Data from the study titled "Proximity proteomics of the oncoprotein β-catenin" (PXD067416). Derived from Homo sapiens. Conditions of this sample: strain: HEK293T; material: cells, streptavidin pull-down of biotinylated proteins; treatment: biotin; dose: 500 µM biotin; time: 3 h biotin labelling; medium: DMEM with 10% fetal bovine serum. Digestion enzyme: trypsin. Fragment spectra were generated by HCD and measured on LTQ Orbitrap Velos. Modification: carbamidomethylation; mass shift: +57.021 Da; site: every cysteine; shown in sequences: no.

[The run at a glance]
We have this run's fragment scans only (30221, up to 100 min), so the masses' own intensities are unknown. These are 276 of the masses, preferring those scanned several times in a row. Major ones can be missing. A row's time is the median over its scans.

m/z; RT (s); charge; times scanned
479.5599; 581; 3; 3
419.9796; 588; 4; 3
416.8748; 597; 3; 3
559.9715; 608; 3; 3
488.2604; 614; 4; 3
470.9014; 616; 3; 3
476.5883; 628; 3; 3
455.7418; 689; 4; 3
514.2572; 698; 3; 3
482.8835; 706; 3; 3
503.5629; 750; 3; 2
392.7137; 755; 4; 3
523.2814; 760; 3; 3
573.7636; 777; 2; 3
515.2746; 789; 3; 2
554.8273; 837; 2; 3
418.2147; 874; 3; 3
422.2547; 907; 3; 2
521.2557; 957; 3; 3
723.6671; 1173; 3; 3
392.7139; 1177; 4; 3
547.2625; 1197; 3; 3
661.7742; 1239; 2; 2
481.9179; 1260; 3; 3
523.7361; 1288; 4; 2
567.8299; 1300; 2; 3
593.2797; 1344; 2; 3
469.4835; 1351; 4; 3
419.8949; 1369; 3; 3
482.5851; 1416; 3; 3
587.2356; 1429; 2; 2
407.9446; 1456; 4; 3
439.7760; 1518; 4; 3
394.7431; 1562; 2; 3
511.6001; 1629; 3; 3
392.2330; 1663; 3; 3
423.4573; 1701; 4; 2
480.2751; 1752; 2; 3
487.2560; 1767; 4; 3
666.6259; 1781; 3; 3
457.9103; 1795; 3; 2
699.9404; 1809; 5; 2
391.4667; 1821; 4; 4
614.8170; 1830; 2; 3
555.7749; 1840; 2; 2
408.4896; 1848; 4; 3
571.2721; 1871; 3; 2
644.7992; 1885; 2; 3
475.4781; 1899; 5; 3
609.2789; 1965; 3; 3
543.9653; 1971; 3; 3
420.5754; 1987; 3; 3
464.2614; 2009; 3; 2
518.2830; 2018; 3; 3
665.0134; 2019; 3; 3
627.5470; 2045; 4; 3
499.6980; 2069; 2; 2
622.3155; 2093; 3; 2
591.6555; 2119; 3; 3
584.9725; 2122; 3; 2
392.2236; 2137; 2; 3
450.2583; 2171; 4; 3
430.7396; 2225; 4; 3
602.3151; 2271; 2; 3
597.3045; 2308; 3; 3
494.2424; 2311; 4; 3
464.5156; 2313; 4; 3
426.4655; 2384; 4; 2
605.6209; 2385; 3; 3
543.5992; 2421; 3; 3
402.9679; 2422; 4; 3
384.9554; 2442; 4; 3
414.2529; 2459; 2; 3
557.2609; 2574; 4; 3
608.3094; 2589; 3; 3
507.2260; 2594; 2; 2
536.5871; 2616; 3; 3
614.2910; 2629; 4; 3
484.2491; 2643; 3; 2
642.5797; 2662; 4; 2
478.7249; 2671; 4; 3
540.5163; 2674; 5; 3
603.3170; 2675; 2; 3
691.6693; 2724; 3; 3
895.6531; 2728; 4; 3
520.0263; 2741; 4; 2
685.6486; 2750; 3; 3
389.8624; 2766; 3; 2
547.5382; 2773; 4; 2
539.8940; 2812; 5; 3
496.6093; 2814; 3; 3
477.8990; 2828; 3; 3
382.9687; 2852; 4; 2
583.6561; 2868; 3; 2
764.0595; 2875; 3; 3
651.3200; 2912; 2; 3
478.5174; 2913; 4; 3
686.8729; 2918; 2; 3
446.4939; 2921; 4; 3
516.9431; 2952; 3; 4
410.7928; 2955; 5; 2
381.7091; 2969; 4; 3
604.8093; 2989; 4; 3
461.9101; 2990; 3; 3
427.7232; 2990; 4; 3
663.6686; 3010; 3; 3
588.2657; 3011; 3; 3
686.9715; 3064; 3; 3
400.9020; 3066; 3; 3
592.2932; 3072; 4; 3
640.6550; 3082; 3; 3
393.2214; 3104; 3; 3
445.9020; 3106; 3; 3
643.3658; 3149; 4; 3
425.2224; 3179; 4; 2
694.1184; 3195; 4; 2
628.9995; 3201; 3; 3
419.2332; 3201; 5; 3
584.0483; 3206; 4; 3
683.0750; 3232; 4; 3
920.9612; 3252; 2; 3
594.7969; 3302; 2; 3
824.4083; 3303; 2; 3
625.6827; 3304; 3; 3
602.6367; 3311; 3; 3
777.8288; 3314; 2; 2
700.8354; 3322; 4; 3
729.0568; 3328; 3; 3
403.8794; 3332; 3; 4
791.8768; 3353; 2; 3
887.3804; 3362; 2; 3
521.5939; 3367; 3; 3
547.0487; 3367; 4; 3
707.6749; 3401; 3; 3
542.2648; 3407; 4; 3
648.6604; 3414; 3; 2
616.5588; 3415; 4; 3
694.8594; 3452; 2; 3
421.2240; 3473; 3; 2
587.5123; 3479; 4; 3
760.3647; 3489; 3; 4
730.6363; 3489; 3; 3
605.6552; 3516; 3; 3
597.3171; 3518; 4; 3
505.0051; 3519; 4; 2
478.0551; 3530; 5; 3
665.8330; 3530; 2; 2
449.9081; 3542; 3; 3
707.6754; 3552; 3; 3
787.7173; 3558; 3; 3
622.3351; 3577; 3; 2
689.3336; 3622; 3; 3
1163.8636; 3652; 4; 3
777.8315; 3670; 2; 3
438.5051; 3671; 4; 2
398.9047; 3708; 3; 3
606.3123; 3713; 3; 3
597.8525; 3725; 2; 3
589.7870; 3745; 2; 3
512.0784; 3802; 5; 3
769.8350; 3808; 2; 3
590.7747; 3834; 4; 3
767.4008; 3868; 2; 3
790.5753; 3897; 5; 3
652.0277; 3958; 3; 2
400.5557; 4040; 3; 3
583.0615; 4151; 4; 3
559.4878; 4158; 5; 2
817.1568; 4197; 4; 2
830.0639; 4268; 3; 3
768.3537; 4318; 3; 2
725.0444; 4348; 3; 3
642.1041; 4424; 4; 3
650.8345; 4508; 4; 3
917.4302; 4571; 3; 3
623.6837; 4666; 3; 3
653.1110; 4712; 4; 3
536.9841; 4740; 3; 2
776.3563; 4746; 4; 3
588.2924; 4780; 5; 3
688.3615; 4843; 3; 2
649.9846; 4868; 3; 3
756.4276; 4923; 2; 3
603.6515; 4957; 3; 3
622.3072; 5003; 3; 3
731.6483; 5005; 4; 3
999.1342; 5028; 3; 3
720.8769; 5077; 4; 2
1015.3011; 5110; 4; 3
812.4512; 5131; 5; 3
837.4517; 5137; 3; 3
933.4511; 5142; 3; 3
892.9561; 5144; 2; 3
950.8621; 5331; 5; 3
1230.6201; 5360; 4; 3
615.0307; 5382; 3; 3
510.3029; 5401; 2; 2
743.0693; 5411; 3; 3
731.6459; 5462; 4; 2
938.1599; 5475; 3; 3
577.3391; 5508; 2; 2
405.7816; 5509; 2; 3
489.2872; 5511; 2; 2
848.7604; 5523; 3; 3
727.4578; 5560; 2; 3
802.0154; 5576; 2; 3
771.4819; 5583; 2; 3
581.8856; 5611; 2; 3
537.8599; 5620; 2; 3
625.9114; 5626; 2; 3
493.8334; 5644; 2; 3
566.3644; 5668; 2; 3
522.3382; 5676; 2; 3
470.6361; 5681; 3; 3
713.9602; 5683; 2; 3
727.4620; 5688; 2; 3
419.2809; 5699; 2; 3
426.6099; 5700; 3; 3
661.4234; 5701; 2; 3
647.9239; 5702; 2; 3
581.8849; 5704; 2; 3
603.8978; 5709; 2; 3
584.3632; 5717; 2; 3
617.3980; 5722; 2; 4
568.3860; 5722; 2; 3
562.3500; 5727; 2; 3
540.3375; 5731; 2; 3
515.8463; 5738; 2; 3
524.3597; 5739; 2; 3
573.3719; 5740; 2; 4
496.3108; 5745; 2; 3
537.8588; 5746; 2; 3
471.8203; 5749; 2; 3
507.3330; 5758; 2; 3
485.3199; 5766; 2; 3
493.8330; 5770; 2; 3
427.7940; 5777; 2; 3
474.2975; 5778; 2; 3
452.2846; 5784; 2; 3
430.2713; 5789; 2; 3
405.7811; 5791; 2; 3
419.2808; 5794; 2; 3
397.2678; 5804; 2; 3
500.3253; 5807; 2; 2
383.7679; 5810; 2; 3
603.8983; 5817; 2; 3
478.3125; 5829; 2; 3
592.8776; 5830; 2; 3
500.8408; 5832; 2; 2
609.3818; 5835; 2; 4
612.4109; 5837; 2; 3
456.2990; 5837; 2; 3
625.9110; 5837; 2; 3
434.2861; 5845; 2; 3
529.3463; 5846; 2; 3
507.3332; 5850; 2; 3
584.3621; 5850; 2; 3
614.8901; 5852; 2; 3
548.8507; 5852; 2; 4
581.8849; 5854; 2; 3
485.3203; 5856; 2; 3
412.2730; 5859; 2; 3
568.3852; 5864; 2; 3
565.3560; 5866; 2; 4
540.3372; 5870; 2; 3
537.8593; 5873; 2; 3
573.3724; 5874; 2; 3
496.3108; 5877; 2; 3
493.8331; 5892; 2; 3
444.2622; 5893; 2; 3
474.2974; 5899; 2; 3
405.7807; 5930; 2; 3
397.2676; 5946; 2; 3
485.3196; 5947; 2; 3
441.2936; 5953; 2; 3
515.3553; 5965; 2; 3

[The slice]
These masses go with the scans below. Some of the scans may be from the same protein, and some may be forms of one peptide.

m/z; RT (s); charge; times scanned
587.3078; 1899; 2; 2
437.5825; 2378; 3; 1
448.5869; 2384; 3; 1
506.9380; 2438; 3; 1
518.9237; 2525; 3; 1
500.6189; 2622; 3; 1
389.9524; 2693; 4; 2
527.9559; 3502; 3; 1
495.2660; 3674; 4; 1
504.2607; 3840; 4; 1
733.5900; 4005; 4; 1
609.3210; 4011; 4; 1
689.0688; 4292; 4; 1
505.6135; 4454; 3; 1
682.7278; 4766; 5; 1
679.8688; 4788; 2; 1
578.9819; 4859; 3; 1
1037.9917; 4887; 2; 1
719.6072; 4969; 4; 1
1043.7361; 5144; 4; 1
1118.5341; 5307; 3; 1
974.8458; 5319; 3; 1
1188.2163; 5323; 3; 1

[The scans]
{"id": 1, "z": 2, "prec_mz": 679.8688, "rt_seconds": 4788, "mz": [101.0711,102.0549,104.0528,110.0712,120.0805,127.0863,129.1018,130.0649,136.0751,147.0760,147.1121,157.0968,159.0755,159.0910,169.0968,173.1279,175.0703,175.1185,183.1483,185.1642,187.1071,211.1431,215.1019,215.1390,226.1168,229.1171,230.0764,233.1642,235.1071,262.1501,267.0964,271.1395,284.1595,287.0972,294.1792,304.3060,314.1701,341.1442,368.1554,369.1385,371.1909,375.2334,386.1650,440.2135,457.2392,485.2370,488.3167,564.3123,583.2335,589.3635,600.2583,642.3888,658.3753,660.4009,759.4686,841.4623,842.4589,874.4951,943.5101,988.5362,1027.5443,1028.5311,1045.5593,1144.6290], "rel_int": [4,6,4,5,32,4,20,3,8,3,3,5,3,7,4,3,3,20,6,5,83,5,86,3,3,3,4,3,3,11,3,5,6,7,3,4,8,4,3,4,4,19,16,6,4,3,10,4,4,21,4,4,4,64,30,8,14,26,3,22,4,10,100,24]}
Ions assigned: 129.1018 [VG-28 internal]; 157.0968 [VG internal]; 175.1185 [y1]; 187.1071 [a2]; 215.1019 [b2]; 215.1390 [TI internal]; 230.0764 [ND internal]; 262.1501 [y2]; 271.1395 [VGN internal]; 287.0972 [GND internal]; 314.1701 [b3]; 371.1909 [b4]; 375.2334 [y3]; 386.1650 [VGND internal]; 457.2392 [a5]; 485.2370 [b5]; 488.3167 [y4]; 583.2335 [b6-17]; 589.3635 [y5]; 600.2583 [b6]; 642.3888 [y6-18]; 660.4009 [y6]; 759.4686 [y7]; 874.4951 [y8]; 988.5362 [y9]; 1027.5443 [y10-18]; 1028.5311 [y10-17]; 1045.5593 [y10]; 1144.6290 [y11]
Candidate peptides:
#1 DVVGNDVATILSR: 99%
From: Actin-binding protein WASF2 (WASF2, Q9Y6W5)

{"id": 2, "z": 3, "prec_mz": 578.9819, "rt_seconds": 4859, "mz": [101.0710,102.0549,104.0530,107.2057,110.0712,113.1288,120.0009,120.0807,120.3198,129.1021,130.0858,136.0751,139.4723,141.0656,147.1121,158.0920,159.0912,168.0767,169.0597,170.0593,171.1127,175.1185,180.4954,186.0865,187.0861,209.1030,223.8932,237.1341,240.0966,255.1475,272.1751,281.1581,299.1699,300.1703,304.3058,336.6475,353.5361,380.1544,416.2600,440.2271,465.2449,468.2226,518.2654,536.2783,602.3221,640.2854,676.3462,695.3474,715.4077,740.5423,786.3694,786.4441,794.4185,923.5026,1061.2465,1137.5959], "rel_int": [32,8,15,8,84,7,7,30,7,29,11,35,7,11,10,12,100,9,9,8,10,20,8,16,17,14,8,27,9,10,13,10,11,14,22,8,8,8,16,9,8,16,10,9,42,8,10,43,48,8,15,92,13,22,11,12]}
Ions assigned: 101.0710 [a1]; 102.0549 [imm E]; 110.0712 [imm H]; 158.0920 [a2]; 159.0912 [imm W]; 168.0767 [b2-18]; 169.0597 [b2-17]; 171.1127 [GL internal]; 175.1185 [y1]; 186.0865 [b2]; 209.1030 [HA internal]; 237.1341 [VH internal]; 272.1751 [LW-28 internal]; 281.1581 [b3-18]; 299.1699 [b3]; 300.1703 [LW internal]; 416.2600 [y3]; 465.2449 [LDVH internal]; 468.2226 [b4-17]; 602.3221 [y5]; 695.3474 [b6-18]; 715.4077 [y6]; 786.4441 [y7]; 794.4185 [b7-18]; 923.5026 [y8]; 1137.5959 [y10]
Candidate peptides:
#1 QGLWLDVHALGELQR: 99%
From: Alanine--tRNA ligase, mitochondrial (AARS2, Q5JTZ9)

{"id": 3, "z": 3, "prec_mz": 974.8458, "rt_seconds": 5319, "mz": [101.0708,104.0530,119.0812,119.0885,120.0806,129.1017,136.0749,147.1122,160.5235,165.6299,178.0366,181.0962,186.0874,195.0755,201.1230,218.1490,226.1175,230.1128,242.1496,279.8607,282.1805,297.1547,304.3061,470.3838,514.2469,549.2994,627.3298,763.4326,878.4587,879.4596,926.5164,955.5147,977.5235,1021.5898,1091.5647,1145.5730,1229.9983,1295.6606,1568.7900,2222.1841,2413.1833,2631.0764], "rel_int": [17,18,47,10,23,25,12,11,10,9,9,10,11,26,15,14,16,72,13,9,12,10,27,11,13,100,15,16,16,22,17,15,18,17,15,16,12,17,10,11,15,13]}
Ions assigned: 101.0708 [imm Q]; 104.0530 [imm M]; 120.0806 [imm F]; 129.1017 [y1-18]; 136.0749 [imm Y]; 147.1122 [y1]; 201.1230 [y2-17]; 218.1490 [y2]; 226.1175 [QP internal]; 230.1128 [b2]; 282.1805 [LPA internal]; 514.2469 [PTLSD internal]; 549.2994 [y5]; 627.3298 [PTLSDI internal]; 763.4326 [y7]; 878.4587 [y8]; 955.5147 [b9]; 977.5235 [y9]; 1091.5647 [y10]; 1295.6606 [y12]
Candidate peptides:
#1 TQPTLSDIVVTLVEMGFNVDTLPAYAK: 90%
From: Transcription initiation factor TFIID subunit 8 (TAF8, Q7Z7C8)

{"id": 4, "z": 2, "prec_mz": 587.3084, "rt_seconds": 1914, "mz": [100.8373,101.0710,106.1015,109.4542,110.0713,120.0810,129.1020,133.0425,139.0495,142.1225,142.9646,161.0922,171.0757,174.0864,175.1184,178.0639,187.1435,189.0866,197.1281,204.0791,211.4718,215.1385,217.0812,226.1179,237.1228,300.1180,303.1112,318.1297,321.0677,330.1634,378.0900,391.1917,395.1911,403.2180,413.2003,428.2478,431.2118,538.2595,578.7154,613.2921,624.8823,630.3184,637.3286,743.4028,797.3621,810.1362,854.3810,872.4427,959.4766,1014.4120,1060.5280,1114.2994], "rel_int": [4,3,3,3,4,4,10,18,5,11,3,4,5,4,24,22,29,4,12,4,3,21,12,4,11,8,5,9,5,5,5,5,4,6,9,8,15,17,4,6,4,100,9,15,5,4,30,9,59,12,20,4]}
Ions assigned: 101.0710 [imm Q]; 161.0922 [TS-28 internal]; 171.0757 [TS-18 internal]; 175.1184 [y1]; 187.1435 [a2]; 189.0866 [TS internal]; 197.1281 [b2-18]; 215.1385 [b2]; 217.0812 [SE internal]; 226.1179 [PQ internal]; 300.1180 [TSE-18 internal]; 318.1297 [TSE internal]; 330.1634 [SEI internal]; 403.2180 [a4]; 413.2003 [b4-18]; 431.2118 [b4]; 613.2921 [y5-17]; 630.3184 [y5]; 743.4028 [y6]; 872.4427 [y7]; 959.4766 [y8]; 1060.5280 [y9]
Candidate peptides:
#1 ITSEIPQTER: 99%
From: SAP domain-containing ribonucleoprotein (SARNP, P82979)
Another precursor seems to contribute: CCGCVFSER, 2+, precursor 587.73. Ions: 321.0677 [b2]; 378.0900 [b3]; 391.1917 [y3]; 538.2595 [y4]; 637.3286 [y5]; 797.3621 [y6]; 854.3810 [y7]; 1014.4120 [y8]

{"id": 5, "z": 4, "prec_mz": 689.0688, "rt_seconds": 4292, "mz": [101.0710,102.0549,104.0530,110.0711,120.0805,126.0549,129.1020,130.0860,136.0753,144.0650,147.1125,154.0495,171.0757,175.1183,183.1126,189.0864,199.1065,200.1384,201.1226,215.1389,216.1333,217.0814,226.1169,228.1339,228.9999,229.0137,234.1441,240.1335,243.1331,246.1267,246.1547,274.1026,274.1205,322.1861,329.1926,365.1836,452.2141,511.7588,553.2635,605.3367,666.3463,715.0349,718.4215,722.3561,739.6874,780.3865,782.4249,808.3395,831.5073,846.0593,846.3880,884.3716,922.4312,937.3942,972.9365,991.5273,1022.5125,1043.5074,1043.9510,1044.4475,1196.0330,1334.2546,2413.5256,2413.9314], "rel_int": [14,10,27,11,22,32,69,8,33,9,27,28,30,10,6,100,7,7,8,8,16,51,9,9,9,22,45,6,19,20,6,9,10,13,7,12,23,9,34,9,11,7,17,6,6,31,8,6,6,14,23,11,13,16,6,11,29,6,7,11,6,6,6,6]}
Ions assigned: 102.0549 [imm E]; 104.0530 [imm M]; 120.0805 [imm F]; 129.1020 [y1-18]; 130.0860 [y1-17]; 136.0753 [imm Y]; 147.1125 [y1]; 189.0864 [a2]; 200.1384 [NL-28 internal]; 215.1389 [LT internal]; 216.1333 [y2-18]; 217.0814 [b2]; 228.1339 [NL internal]; 234.1441 [y2]; 274.1026 [b3]; 365.1836 [y3]; 452.2141 [y4]; 553.2635 [y5]; 666.3463 [y6]; 739.6874 [y19^3+]; 780.3865 [y7]; 846.0593 [y22^3+]; 846.3880 [y22^3+ iso1]; 937.3942 [b16^2+]; 1043.9510 [b18^2+]; 1044.4475 [b18^2+ iso1]
Candidate peptides:
#1 SEGFDTYRCDRNLAMGVNLTSMSK picked at isotope +1: 75%
#2 SEGFDTYRCDRN[Deamidated]LAMGVNLTSMSK: 10%
Deamidation and a 13C precursor both add about 1 Da.
From: Proliferating cell nuclear antigen (PCNA, P12004)

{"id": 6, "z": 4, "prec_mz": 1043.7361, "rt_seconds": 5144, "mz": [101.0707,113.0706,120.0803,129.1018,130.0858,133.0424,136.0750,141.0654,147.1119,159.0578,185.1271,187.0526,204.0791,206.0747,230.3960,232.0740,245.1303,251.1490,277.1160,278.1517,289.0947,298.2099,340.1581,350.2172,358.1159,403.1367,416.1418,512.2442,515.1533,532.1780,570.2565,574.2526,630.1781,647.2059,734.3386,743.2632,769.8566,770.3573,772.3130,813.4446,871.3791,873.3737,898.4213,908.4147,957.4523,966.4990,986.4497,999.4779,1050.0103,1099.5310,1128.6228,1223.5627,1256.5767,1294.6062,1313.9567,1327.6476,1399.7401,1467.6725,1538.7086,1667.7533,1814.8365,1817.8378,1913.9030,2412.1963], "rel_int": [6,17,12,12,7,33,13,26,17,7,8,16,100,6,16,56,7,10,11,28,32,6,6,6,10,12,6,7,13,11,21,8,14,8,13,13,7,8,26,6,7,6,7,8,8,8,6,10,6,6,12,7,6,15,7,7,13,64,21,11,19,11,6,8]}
Ions assigned: 101.0707 [imm Q]; 120.0803 [imm F]; 129.1018 [y1-18]; 130.0858 [y1-17]; 133.0424 [a1]; 136.0750 [imm Y]; 147.1119 [y1]; 185.1271 [LA internal]; 204.0791 [a2]; 232.0740 [b2]; 277.1160 [y4-17^2+]; 278.1517 [y2]; 289.0947 [b3]; 298.2099 [LAL internal]; 340.1581 [PNQ internal]; 403.1367 [b4]; 416.1418 [GNED internal]; 515.1533 [b5-17]; 532.1780 [b5]; 570.2565 [y4]; 630.1781 [b6-17]; 647.2059 [b6]; 734.3386 [y12^2+]; 743.2632 [b7-17]; 769.8566 [y13^2+]; 770.3573 [y13^2+ iso1]; 772.3130 [y6]; 871.3791 [y7]; 873.3737 [b8]; 957.4523 [y16^2+]; 999.4779 [y8]; 1256.5767 [y10]; 1467.6725 [y12]; 1538.7086 [y13]; 1667.7533 [y14]; 1913.9030 [y16]
Candidate peptides:
#1 CAGNEDIITLRAEDNADTLALVFEAPNQEKVSDYEMK picked at isotope +2: 50%
#2 CAGNEDIITLRAEDN[Deamidated]ADTLALVFEAPNQEKVSDYEMK picked at isotope +1: 45%
Deamidation and a 13C precursor both add about 1 Da.
From: Proliferating cell nuclear antigen (PCNA, P12004)

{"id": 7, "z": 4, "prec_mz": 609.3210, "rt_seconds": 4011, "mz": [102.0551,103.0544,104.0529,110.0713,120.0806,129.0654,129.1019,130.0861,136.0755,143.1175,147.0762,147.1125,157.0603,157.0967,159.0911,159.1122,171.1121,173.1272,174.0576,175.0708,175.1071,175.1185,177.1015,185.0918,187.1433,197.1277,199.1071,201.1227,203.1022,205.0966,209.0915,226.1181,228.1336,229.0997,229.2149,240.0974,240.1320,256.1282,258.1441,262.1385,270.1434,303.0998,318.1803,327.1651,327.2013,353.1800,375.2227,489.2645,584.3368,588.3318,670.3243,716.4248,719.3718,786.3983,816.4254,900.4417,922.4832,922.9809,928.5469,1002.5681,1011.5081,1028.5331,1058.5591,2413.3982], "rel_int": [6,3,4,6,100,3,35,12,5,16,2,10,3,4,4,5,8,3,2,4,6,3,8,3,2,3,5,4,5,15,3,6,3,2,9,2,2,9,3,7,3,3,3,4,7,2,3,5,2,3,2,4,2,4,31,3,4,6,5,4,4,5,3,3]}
Ions assigned: 104.0529 [imm M]; 120.0806 [imm F]; 129.1019 [y1-18]; 130.0861 [y1-17]; 143.1175 [GI-28 internal]; 147.0762 [SS-28 internal]; 147.1125 [y1]; 157.0603 [SS-18 internal]; 171.1121 [GI internal]; 173.1272 [IS-28 internal]; 175.0708 [SS internal]; 177.1015 [a2]; 197.1277 [VP internal]; 199.1071 [PT internal]; 201.1227 [IS internal]; 205.0966 [b2]; 228.1336 [NL internal]; 229.0997 [PM internal]; 240.1320 [GIS-18 internal]; 258.1441 [GIS internal]; 262.1385 [y2]; 318.1803 [b3]; 327.2013 [PTK internal]; 375.2227 [y3]; 489.2645 [y4]; 584.3368 [PTKGLS internal]; 588.3318 [y5]; 670.3243 [PMVNLD internal]; 719.3718 [y6]; 816.4254 [y7]; 922.4832 [y17^2+]; 922.9809 [y17^2+ iso1]; 1058.5591 [y9]
Candidate peptides:
#1 FGISSVPTKGLSSDNKPMVNLDK: 99%
From: SAP domain-containing ribonucleoprotein (SARNP, P82979)

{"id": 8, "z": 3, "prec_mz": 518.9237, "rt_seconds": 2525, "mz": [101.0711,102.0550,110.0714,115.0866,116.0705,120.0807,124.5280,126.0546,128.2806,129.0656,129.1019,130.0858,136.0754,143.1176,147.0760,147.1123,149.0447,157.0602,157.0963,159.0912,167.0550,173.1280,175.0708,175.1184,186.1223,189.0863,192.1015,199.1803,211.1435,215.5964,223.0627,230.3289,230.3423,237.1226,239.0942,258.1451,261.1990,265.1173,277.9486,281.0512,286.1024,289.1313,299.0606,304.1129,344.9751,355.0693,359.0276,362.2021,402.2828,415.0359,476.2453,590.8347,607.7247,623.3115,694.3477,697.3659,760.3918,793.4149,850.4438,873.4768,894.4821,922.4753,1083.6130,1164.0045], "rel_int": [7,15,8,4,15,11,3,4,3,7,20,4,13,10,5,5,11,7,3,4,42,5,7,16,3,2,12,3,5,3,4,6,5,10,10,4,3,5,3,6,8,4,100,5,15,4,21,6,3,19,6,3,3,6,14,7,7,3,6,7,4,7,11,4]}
Ions assigned: 101.0711 [imm Q]; 120.0807 [imm F]; 129.1019 [y1-18]; 130.0858 [y1-17]; 136.0754 [imm Y]; 147.1123 [y1]; 237.1226 [a2]; 258.1451 [y3-17]; 265.1173 [b2]; 362.2021 [y4]; 476.2453 [y5]; 623.3115 [y6]; 694.3477 [y7]; 793.4149 [y8]; 850.4438 [y9]
Candidate peptides:
#1 YTPSQQGVAFNSGAK: 99%
From: SNW domain-containing protein 1 (SNW1, Q13573)

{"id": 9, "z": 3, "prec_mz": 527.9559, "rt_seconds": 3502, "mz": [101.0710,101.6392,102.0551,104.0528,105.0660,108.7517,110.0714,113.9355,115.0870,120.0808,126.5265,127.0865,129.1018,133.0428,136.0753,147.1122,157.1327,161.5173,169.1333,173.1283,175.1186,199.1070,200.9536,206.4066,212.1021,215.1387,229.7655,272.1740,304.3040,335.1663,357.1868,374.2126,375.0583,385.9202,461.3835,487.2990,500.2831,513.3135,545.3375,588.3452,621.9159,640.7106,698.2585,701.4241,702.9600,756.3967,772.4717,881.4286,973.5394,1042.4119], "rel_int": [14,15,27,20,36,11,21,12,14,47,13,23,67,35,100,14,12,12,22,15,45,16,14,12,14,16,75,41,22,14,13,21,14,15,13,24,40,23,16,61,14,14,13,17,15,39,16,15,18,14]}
Ions assigned: 101.0710 [imm Q]; 102.0551 [imm E]; 127.0865 [a2]; 133.0428 [imm C(cam)]; 175.1186 [y1]; 357.1868 [y3-17]; 374.2126 [y3]; 487.2990 [y4]; 588.3452 [y5]; 701.4241 [y6]; 772.4717 [y7]; 881.4286 [b8]
Candidate peptides:
#1 GPLREPCALTLAQR: 90%
From: Inositol polyphosphate 5-phosphatase OCRL (OCRL, Q01968)

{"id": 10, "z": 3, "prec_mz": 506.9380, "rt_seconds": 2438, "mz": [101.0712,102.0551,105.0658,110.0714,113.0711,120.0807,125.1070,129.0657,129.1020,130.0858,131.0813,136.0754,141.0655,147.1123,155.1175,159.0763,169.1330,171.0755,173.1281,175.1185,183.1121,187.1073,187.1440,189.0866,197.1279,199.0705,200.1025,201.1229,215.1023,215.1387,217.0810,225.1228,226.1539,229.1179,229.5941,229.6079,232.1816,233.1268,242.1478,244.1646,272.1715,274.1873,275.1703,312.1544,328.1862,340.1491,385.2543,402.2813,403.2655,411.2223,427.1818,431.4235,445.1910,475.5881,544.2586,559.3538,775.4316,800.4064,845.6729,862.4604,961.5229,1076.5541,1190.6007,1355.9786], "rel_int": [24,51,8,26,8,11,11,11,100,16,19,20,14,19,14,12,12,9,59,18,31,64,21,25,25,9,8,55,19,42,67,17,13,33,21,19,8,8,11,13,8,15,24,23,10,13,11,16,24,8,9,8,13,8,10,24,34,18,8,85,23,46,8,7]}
Ions assigned: 102.0551 [imm E]; 129.1020 [y1-18]; 130.0858 [y1-17]; 147.1123 [y1]; 173.1281 [a2]; 183.1121 [b2-18]; 201.1229 [b2]; 275.1703 [y3]; 312.1544 [b3-18]; 328.1862 [IDV internal]; 385.2543 [y4-18]; 403.2655 [y4]; 445.1910 [SEID internal]; 559.3538 [y6]; 775.4316 [y8]; 862.4604 [y9]; 961.5229 [y10]; 1076.5541 [y11]
Candidate peptides:
#1 LSEIDVSSEGVKGAK: 99%
From: EF-hand domain-containing protein D2 (EFHD2, Q96C19)

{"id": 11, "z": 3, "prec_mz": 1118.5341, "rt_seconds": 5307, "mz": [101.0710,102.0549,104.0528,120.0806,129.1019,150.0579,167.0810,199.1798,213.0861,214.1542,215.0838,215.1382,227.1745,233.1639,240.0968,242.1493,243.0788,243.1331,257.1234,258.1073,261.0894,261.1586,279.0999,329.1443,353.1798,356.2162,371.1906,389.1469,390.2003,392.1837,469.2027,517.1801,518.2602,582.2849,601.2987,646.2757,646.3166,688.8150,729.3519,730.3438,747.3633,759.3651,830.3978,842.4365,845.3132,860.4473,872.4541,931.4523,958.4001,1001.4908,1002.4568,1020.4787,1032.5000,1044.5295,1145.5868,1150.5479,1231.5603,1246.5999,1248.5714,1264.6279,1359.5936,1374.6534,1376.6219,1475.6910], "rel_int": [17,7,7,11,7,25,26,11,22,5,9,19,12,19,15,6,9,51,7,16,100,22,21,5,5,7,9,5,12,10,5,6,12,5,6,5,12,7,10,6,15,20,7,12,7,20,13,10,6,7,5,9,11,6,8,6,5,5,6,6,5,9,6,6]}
Ions assigned: 101.0710 [imm Q]; 102.0549 [imm E]; 104.0528 [imm M]; 120.0806 [imm F]; 150.0579 [y1]; 199.1798 [LL-28 internal]; 214.1542 [QL-28 internal]; 215.1382 [TL internal]; 227.1745 [LL internal]; 233.1639 [a2]; 240.0968 [EQ-18 internal]; 242.1493 [QL internal]; 243.1331 [LE internal]; 257.1234 [QQ internal]; 258.1073 [EQ internal]; 261.0894 [y2-18]; 261.1586 [b2]; 279.0999 [y2]; 329.1443 [VND internal]; 353.1798 [LEQ-18 internal]; 356.2162 [LLE internal]; 371.1906 [LEQ internal]; 389.1469 [MEQ internal]; 390.2003 [b3]; 392.1837 [y3]; 517.1801 [CNNQ internal]; 518.2602 [b4]; 646.3166 [b5]; 729.3519 [b6-18]; 730.3438 [b6-17]; 747.3633 [b6]; 842.4365 [b7-18]; 860.4473 [b7]; 931.4523 [y16-17^2+]; 1020.4787 [b8]; 1150.5479 [y9]; 1246.5999 [y10-17]; 1248.5714 [b10]; 1359.5936 [b11-17]; 1376.6219 [b11]; 1475.6910 [b12]
Candidate peptides:
#1 FLEQQTLCNNQVNDLTTALKEMEQLLEM: 99%
From: Small kinetochore-associated protein (KNSTRN, Q9Y448)

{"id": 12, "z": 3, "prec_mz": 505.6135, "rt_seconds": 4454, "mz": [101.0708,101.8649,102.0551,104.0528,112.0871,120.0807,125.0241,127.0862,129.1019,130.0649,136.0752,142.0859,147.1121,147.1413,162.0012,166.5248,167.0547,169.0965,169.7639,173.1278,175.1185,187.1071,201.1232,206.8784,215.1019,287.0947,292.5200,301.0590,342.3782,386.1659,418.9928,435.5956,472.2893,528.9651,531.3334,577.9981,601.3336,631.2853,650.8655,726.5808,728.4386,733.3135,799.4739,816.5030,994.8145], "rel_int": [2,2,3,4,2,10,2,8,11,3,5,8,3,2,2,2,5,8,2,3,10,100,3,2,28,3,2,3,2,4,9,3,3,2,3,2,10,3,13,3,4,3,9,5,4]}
Relative to scan 1, this peptide measures about 156.10 Da heavier. The peaks in common include scan 1's b2 and y1. Moved by the same mass: scan 1's y3 to 531.3334 (y4 here), y6 to 816.5030 (y7 here).
Ions assigned: 112.0871 [imm R-17]; 173.1278 [LS-28 internal]; 175.1185 [y1]; 187.1071 [a2]; 201.1232 [LS internal]; 215.1019 [b2]; 386.1659 [VGND internal]; 531.3334 [y4]; 601.3336 [y11^2+]; 650.8655 [y12^2+]; 728.4386 [y6-17]; 799.4739 [y7-17]; 816.5030 [y7]
Candidate peptides:
#1 DVVGNDVATILSRR: 90%
From: Actin-binding protein WASF2 (WASF2, Q9Y6W5)

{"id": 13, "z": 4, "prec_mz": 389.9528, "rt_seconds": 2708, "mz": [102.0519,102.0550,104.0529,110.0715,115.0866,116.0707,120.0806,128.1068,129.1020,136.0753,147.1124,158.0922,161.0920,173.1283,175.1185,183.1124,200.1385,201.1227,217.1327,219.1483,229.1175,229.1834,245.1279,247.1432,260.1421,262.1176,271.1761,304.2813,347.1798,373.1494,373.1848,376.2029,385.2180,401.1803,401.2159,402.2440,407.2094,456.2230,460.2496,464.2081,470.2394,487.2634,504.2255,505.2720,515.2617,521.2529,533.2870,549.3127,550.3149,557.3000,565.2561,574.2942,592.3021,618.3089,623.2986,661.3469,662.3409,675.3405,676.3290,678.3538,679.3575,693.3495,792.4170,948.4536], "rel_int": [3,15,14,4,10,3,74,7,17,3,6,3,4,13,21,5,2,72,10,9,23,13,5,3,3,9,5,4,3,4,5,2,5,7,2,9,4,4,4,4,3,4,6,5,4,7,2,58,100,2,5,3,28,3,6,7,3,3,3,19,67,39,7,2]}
Ions assigned: 104.0529 [imm M]; 120.0806 [imm F]; 129.1020 [y1-18]; 147.1124 [y1]; 260.1421 [b2]; 347.1798 [y6^2+]; 407.2094 [b3]; 487.2634 [y4-18]; 504.2255 [b4-17]; 505.2720 [y4]; 521.2529 [b4]; 574.2942 [y5-18]; 592.3021 [y5]; 618.3089 [b5]; 675.3405 [y6-18]; 676.3290 [y6-17]; 693.3495 [y6]; 792.4170 [y7]; 948.4536 [b8-17]
Candidate peptides:
#1 MKFNPFVTSDRSK: 99%
From: Large ribosomal subunit protein uL24 (RPL26, P61254) (or a close relative)

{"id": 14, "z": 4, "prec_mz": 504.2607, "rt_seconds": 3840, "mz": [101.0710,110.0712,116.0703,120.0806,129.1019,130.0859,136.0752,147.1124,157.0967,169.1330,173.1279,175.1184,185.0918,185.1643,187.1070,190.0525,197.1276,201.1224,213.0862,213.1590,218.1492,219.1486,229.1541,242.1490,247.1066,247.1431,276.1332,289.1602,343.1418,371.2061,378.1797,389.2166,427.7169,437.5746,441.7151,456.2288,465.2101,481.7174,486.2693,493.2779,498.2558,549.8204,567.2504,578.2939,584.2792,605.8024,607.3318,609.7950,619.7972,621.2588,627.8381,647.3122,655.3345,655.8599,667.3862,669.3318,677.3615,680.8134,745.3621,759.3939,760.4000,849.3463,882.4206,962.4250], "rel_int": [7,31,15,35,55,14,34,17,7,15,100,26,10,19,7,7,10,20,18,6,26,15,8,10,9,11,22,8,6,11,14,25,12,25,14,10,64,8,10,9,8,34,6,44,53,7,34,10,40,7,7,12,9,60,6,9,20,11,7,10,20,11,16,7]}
Ions assigned: 110.0712 [imm H]; 129.1019 [y1-18]; 130.0859 [y1-17]; 147.1124 [y1]; 201.1224 [y2-17]; 218.1492 [y2]; 378.1797 [y3]; 441.7151 [b7^2+]; 465.2101 [y4]; 498.2558 [b8^2+]; 578.2939 [y5]; 584.2792 [b10^2+]; 619.7972 [b11^2+]; 669.3318 [b12^2+]; 677.3615 [y6]; 745.3621 [b6]; 882.4206 [b7]
Candidate peptides:
#1 ICRDLSHIGDAVVISCAK: 99%
From: Proliferating cell nuclear antigen (PCNA, P12004)

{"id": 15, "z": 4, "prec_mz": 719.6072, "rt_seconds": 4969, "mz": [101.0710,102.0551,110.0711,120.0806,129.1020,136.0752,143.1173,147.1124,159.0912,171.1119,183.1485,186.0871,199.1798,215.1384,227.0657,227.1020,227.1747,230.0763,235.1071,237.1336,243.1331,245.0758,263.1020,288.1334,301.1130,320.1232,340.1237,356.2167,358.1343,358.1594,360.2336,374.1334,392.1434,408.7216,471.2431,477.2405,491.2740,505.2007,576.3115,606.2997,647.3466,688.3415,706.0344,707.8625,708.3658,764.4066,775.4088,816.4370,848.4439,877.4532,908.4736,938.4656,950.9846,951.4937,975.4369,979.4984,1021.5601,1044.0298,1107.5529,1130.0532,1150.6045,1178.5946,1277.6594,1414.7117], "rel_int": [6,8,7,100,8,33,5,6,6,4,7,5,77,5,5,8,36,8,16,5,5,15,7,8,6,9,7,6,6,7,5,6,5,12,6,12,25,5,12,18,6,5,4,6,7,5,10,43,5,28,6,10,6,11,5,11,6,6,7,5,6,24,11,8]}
Ions assigned: 101.0710 [imm Q]; 102.0551 [imm E]; 110.0711 [imm H]; 120.0806 [imm F]; 129.1020 [y1-18]; 136.0752 [imm Y]; 143.1173 [VA-28 internal]; 147.1124 [y1]; 171.1119 [VA internal]; 186.0871 [GGA internal]; 199.1798 [a2]; 215.1384 [LE-28 internal]; 227.0657 [ED-18 internal]; 227.1020 [PE internal]; 227.1747 [b2]; 230.0763 [GDG internal]; 235.1071 [DF-28 internal]; 237.1336 [HV internal]; 243.1331 [LE internal]; 245.0758 [ED internal]; 263.1020 [DF internal]; 301.1130 [DGGA internal]; 320.1232 [DFG internal]; 356.2167 [b3]; 358.1594 [LED internal]; 360.2336 [y3]; 374.1334 [EDF-18 internal]; 392.1434 [EDF internal]; 408.7216 [y7^2+]; 471.2431 [b4]; 477.2405 [PEIH internal]; 491.2740 [y4]; 576.3115 [PEIHV internal]; 606.2997 [y5]; 647.3466 [PEIHVA internal]; 707.8625 [y12^2+]; 764.4066 [y13^2+]; 816.4370 [y7]; 877.4532 [y15^2+]; 950.9846 [y16^2+]; 951.4937 [y16^2+ iso1]; 975.4369 [b10]; 979.4984 [y8]; 1107.5529 [y9]; 1178.5946 [y10]; 1277.6594 [y11]; 1414.7117 [y12]
Candidate peptides:
#1 LLEDFGDGGAFPEIHVAQYPLDMGRK: 99%
From: SNW domain-containing protein 1 (SNW1, Q13573)
Another precursor seems to contribute: TWELSLYELQR, 2+, precursor 719.37. Ions: 288.1334 [b2]; 708.3658 [y5]; 908.4736 [y7]; 1021.5601 [y8]; 1150.6045 [y9]

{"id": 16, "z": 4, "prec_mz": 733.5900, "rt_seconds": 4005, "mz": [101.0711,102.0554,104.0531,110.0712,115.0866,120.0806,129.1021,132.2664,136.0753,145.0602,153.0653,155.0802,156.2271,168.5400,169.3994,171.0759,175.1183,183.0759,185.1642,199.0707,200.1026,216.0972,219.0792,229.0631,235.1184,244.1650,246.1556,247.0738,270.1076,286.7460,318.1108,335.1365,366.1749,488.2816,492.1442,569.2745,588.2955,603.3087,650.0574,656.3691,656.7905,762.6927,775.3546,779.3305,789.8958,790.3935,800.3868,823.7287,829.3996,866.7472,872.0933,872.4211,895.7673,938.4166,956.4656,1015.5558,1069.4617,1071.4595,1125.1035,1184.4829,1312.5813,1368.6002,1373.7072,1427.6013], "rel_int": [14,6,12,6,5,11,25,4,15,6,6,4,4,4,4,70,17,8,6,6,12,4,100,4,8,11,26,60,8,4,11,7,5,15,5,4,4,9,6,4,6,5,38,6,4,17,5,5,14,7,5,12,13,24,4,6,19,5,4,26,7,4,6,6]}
Ions assigned: 101.0711 [imm Q]; 102.0554 [imm E]; 104.0531 [imm M]; 136.0753 [imm Y]; 175.1183 [y1]; 200.1026 [AQ internal]; 216.0972 [QS internal]; 219.0792 [a2]; 229.0631 [b2-18]; 246.1556 [y2]; 247.0738 [b2]; 318.1108 [b3]; 488.2816 [y4]; 603.3087 [y5]; 656.7905 [y11^2+]; 762.6927 [y19^3+]; 775.3546 [y7]; 800.3868 [y20^3+]; 829.3996 [y21^3+]; 872.0933 [y22^3+]; 872.4211 [y22^3+ iso1]; 895.7673 [y23^3+]; 938.4166 [y8]; 1069.4617 [y9]; 1184.4829 [y10]; 1312.5813 [y11]; 1427.6013 [y12]
Candidate peptides:
#1 DMAQSIYRPSKNLDKDMYGDDLEAR: 90%
From: SNW domain-containing protein 1 (SNW1, Q13573)

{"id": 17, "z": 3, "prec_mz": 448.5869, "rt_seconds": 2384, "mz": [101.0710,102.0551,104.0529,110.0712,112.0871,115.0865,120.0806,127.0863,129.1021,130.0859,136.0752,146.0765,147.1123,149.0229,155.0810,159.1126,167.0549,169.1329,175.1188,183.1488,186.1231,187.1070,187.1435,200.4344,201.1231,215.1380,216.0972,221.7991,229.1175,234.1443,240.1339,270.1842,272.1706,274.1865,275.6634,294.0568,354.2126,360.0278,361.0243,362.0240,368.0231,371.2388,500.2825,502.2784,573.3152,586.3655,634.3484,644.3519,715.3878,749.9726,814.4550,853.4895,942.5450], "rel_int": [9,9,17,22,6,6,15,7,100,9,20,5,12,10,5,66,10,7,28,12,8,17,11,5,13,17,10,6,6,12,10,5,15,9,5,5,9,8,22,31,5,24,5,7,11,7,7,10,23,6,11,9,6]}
Ions assigned: 101.0710 [imm Q]; 104.0529 [imm M]; 112.0871 [imm R-17]; 159.1126 [a2]; 175.1188 [y1]; 186.1231 [y3^2+]; 187.1070 [b2]; 274.1865 [y2]; 354.2126 [y3-17]; 371.2388 [y3]; 502.2784 [y4]; 573.3152 [y5]; 644.3519 [y6]; 715.3878 [y7]; 814.4550 [y8]; 942.5450 [y9]
Candidate peptides:
#1 SVSQKVAAAMPVR: 99%
From: SNW domain-containing protein 1 (SNW1, Q13573)

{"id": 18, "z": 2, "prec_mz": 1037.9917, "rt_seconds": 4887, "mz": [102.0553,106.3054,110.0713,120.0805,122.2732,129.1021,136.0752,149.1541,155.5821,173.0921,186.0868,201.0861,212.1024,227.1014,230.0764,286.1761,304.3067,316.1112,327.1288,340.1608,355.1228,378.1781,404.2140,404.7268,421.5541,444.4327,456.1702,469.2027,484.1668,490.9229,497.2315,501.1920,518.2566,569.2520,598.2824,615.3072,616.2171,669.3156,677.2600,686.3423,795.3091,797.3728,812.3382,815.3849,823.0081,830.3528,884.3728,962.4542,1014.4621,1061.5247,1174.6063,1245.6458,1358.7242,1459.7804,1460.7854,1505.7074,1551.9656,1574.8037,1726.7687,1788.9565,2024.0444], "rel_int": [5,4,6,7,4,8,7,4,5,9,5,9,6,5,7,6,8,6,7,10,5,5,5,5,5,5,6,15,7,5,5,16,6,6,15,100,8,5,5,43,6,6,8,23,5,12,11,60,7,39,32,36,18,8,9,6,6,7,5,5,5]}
Ions assigned: 102.0553 [imm E]; 120.0805 [imm F]; 129.1021 [y1-18]; 173.0921 [a2]; 186.0868 [NA internal]; 201.0861 [b2]; 212.1024 [PN internal]; 230.0764 [DN internal]; 286.1761 [TLA internal]; 316.1112 [b3]; 340.1608 [PNQ internal]; 404.2140 [y3]; 469.2027 [PNQE internal]; 484.1668 [b5-17]; 501.1920 [b5]; 518.2566 [y4]; 598.2824 [y5-17]; 615.3072 [y5]; 616.2171 [b6]; 669.3156 [y6-17]; 686.3423 [y6]; 797.3728 [y7-18]; 812.3382 [b8-18]; 815.3849 [y7]; 830.3528 [b8]; 884.3728 [b9-17]; 962.4542 [y8]; 1014.4621 [b10]; 1061.5247 [y9]; 1174.6063 [y10]; 1245.6458 [y11]; 1358.7242 [y12]; 1459.7804 [y13]; 1460.7854 [y13 iso1]; 1574.8037 [y14]
Candidate peptides:
#1 AEDNADTLALVFEAPNQEK: 90%
From: Proliferating cell nuclear antigen (PCNA, P12004)

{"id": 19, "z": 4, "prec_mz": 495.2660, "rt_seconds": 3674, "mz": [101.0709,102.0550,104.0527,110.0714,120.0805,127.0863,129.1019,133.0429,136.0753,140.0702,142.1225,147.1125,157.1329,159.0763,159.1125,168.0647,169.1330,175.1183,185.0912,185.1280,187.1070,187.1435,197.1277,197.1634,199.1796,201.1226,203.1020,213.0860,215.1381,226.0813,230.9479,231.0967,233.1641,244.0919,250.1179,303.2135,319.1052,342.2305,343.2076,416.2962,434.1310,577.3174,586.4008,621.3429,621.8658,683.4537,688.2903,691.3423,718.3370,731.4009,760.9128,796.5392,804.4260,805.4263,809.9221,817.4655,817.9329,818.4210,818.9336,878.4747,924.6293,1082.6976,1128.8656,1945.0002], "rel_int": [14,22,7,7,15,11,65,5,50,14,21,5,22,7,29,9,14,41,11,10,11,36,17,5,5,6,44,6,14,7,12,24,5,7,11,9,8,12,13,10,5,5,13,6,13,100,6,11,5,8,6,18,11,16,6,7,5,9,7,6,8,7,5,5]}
Ions assigned: 102.0550 [imm E]; 133.0429 [imm C(cam)]; 136.0753 [imm Y]; 175.1183 [y1]; 187.1435 [a2]; 197.1277 [b2-18]; 215.1381 [b2]; 303.2135 [y2]; 319.1052 [CGT internal]; 342.2305 [y6^2+]; 416.2962 [y3]; 434.1310 [DCGT internal]; 586.4008 [y5]; 621.8658 [y11^2+]; 683.4537 [y6]; 760.9128 [y13^2+]; 796.5392 [y7]; 817.9329 [y14^2+]; 924.6293 [y8]; 1082.6976 [y10]
Candidate peptides:
#1 ITENYDCGTKLPGLLKR: 99%
From: ATP-binding cassette sub-family F member 3 (ABCF3, Q9NUQ8)

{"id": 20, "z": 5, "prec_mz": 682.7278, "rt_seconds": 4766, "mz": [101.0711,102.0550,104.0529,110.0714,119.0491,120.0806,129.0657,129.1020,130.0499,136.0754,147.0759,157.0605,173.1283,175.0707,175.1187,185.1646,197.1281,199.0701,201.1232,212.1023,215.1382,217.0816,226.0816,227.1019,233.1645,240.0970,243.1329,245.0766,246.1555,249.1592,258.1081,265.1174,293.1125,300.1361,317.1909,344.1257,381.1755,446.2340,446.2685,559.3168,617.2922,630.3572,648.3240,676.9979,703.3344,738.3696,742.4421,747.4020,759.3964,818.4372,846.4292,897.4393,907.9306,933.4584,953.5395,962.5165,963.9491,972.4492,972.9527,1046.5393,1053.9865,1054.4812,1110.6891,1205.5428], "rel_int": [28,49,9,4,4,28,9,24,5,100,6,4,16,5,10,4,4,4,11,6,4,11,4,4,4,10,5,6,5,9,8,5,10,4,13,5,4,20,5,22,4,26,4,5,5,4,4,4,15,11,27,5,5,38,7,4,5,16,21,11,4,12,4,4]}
Ions assigned: 101.0711 [imm Q]; 102.0550 [imm E]; 104.0529 [imm M]; 110.0714 [imm H]; 120.0806 [imm F]; 136.0754 [imm Y]; 147.0759 [SS-28 internal]; 157.0605 [SS-18 internal]; 173.1283 [LS-28 internal]; 175.0707 [SS internal]; 175.1187 [y1]; 199.0701 [SE-18 internal]; 201.1232 [LS internal]; 215.1382 [LE-28 internal]; 217.0816 [SE internal]; 240.0970 [EQ-18 internal]; 243.1329 [LE internal]; 245.0766 [DE internal]; 246.1555 [y2]; 258.1081 [EQ internal]; 265.1174 [EY-28 internal]; 293.1125 [EY internal]; 317.1909 [y3]; 446.2340 [y4]; 559.3168 [y5]; 630.3572 [y6]; 759.3964 [y7]; 818.4372 [b7]; 846.4292 [y8]; 907.9306 [b16^2+]; 933.4584 [y9]; 972.4492 [b17^2+]; 972.9527 [b17^2+ iso1]; 1046.5393 [y10]; 1053.9865 [b18^2+]
Candidate peptides:
#1 KAKVDEFPLCGHMVSDEYEQLSSEALEAAR: 90%
From: Large ribosomal subunit protein uL16 (RPL10, P27635)

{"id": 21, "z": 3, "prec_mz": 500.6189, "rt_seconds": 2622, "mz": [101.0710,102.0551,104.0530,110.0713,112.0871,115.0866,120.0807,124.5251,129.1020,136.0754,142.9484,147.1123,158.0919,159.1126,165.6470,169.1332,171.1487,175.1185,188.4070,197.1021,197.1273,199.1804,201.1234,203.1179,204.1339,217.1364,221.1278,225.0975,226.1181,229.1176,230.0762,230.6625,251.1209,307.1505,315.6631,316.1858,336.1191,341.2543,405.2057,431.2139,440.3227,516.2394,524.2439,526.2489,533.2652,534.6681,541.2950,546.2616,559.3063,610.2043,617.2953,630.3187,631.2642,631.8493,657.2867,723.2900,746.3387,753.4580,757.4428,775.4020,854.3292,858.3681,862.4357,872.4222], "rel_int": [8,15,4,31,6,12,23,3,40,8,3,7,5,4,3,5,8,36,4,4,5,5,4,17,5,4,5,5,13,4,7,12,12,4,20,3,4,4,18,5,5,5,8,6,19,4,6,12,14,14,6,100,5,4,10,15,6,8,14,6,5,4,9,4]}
Against scan 4, this peptide measures about 326.23 Da heavier. Recurring here: scan 4's y1 and y5. Shifted by that mass: that scan's b4 to 757.4428 (b7 here).
Ions assigned: 101.0710 [imm Q]; 102.0551 [imm E]; 112.0871 [imm R-17]; 158.0919 [y1-17]; 171.1487 [a2]; 175.1185 [y1]; 307.1505 [y5-17^2+]; 315.6631 [y5^2+]; 341.2543 [VKI internal]; 405.2057 [y3]; 431.2139 [ITSE internal]; 440.3227 [b4]; 516.2394 [y4-17]; 533.2652 [y4]; 630.3187 [y5]; 757.4428 [b7]
Candidate peptides:
#1 VVKITSEIPQTER: 99%
From: SAP domain-containing ribonucleoprotein (SARNP, P82979)
Another precursor seems to contribute: LLRELQEAQNER, 3+, precursor 500.27. Ions: 546.2616 [y4]; 617.2953 [y5]; 746.3387 [y6]; 753.4580 [b6]

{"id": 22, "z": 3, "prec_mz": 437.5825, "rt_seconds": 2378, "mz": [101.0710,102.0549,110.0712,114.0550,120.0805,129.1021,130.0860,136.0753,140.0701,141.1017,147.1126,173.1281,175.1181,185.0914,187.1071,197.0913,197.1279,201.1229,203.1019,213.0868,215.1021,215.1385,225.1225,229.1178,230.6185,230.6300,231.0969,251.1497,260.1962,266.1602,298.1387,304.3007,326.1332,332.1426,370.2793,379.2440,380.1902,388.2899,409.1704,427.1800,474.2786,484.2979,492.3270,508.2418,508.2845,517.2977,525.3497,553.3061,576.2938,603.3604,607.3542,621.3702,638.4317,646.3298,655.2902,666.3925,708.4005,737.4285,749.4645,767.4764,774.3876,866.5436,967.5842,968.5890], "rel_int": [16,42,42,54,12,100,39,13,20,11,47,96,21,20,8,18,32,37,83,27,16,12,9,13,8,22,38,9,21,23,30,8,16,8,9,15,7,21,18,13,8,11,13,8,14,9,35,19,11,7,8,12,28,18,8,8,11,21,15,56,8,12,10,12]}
Ions assigned: 102.0549 [imm E]; 110.0712 [imm H]; 114.0550 [b1]; 129.1021 [y1-18]; 130.0860 [y1-17]; 147.1126 [y1]; 187.1071 [a2]; 197.0913 [b2-18]; 215.1021 [b2]; 260.1962 [y2]; 326.1332 [b3-18]; 332.1426 [TET internal]; 370.2793 [y3-18]; 379.2440 [LHK internal]; 380.1902 [ELH internal]; 388.2899 [y3]; 427.1800 [b4-18]; 484.2979 [y8^2+]; 492.3270 [LHKL internal]; 508.2845 [ELHK internal]; 525.3497 [y4]; 638.4317 [y5]; 655.2902 [b6-18]; 749.4645 [y6-18]; 767.4764 [y6]; 866.5436 [y7]; 967.5842 [y8]; 968.5890 [y8 iso1]
Candidate peptides:
#1 [Acetyl]-ATETVELHKLK: 99%
From: SAP domain-containing ribonucleoprotein (SARNP, P82979)

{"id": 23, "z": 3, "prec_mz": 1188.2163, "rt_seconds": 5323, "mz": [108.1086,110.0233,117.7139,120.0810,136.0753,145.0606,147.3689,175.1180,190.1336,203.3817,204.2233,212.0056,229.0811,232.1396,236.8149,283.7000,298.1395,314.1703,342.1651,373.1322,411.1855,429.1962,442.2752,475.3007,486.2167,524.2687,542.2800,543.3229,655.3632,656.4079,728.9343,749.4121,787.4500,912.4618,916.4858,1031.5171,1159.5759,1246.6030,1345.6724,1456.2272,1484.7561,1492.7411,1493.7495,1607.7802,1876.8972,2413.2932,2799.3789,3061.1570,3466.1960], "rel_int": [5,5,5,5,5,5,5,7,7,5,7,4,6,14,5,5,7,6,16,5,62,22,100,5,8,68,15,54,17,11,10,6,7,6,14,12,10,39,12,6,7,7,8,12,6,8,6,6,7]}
Ions assigned: 120.0810 [imm F]; 145.0606 [GS internal]; 175.1180 [y1]; 229.0811 [b2]; 232.1396 [y2]; 314.1703 [a3]; 342.1651 [b3]; 373.1322 [QED internal]; 411.1855 [b4-18]; 429.1962 [b4]; 442.2752 [y4]; 486.2167 [LQED internal]; 524.2687 [b5-18]; 542.2800 [b5]; 543.3229 [y5]; 655.3632 [b6]; 656.4079 [y6]; 787.4500 [y7]; 912.4618 [b8]; 916.4858 [y8]; 1031.5171 [y9]; 1159.5759 [y10]; 1246.6030 [y11]; 1345.6724 [y12]; 1492.7411 [y13]; 1493.7495 [y13 iso1]; 1607.7802 [y14]
Candidate peptides:
#1 [Acetyl]-ADLSLLQEDLQEDADGSLDFVSQDEMLTPLGR: 90%
From: Isoform 2 of Serine/threonine-protein phosphatase 4 regulatory subunit 1 (PPP4R1, Q8TF05-2)

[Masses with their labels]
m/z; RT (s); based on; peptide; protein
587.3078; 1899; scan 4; ITSEIPQTER; SARNP
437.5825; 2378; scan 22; [Acetyl]-ATETVELHKLK; SARNP
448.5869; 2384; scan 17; SVSQKVAAAMPVR; SNW1
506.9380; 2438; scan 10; LSEIDVSSEGVKGAK; EFHD2
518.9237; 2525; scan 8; YTPSQQGVAFNSGAK; SNW1
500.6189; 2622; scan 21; VVKITSEIPQTER; SARNP
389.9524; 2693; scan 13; MKFNPFVTSDRSK; RPL26 (or a close relative)
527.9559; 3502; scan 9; GPLREPCALTLAQR; OCRL
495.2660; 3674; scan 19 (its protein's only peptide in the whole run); ITENYDCGTKLPGLLKR; ABCF3 (rests on one peptide)
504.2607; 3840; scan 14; ICRDLSHIGDAVVISCAK; PCNA
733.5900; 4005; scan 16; DMAQSIYRPSKNLDKDMYGDDLEAR; SNW1
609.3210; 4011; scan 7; FGISSVPTKGLSSDNKPMVNLDK; SARNP
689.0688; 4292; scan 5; SEGFDTYRCDRNLAMGVNLTSMSK picked at isotope +1 (uncertain); PCNA
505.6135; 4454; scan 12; DVVGNDVATILSRR; WASF2
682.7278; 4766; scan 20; KAKVDEFPLCGHMVSDEYEQLSSEALEAAR; RPL10
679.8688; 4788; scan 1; DVVGNDVATILSR; WASF2
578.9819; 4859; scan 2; QGLWLDVHALGELQR; AARS2
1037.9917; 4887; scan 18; AEDNADTLALVFEAPNQEK; PCNA
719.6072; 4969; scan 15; LLEDFGDGGAFPEIHVAQYPLDMGRK; SNW1
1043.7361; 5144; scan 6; CAGNEDIITLRAEDNADTLALVFEAPNQEKVSDYEMK picked at isotope +2 (uncertain); PCNA
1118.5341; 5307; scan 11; FLEQQTLCNNQVNDLTTALKEMEQLLEM; KNSTRN
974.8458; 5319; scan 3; TQPTLSDIVVTLVEMGFNVDTLPAYAK; TAF8
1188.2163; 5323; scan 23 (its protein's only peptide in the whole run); [Acetyl]-ADLSLLQEDLQEDADGSLDFVSQDEMLTPLGR; PPP4R1 (rests on one peptide)

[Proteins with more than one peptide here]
- Scans 1 and 12: 2 peptides of Actin-binding protein WASF2 (WASF2, Q9Y6W5). These scans cover residues 463-476 of its 498 residues.
- Scans 4, 7, 21 and 22: 4 peptides of SAP domain-containing ribonucleoprotein (SARNP, P82979). These scans cover residues 2-12, 90-102 and 127-149 of its 210 residues.
- Scans 5, 6, 14 and 18: 4 peptides of Proliferating cell nuclear antigen (PCNA, P12004). These scans cover residues 54-77, 81-117 and 147-164 of its 261 residues.
- Scans 8, 15, 16 and 17: 4 peptides of SNW domain-containing protein 1 (SNW1, Q13573). These scans cover residues 54-79, 154-166, 179-193 and 442-466 of its 536 residues.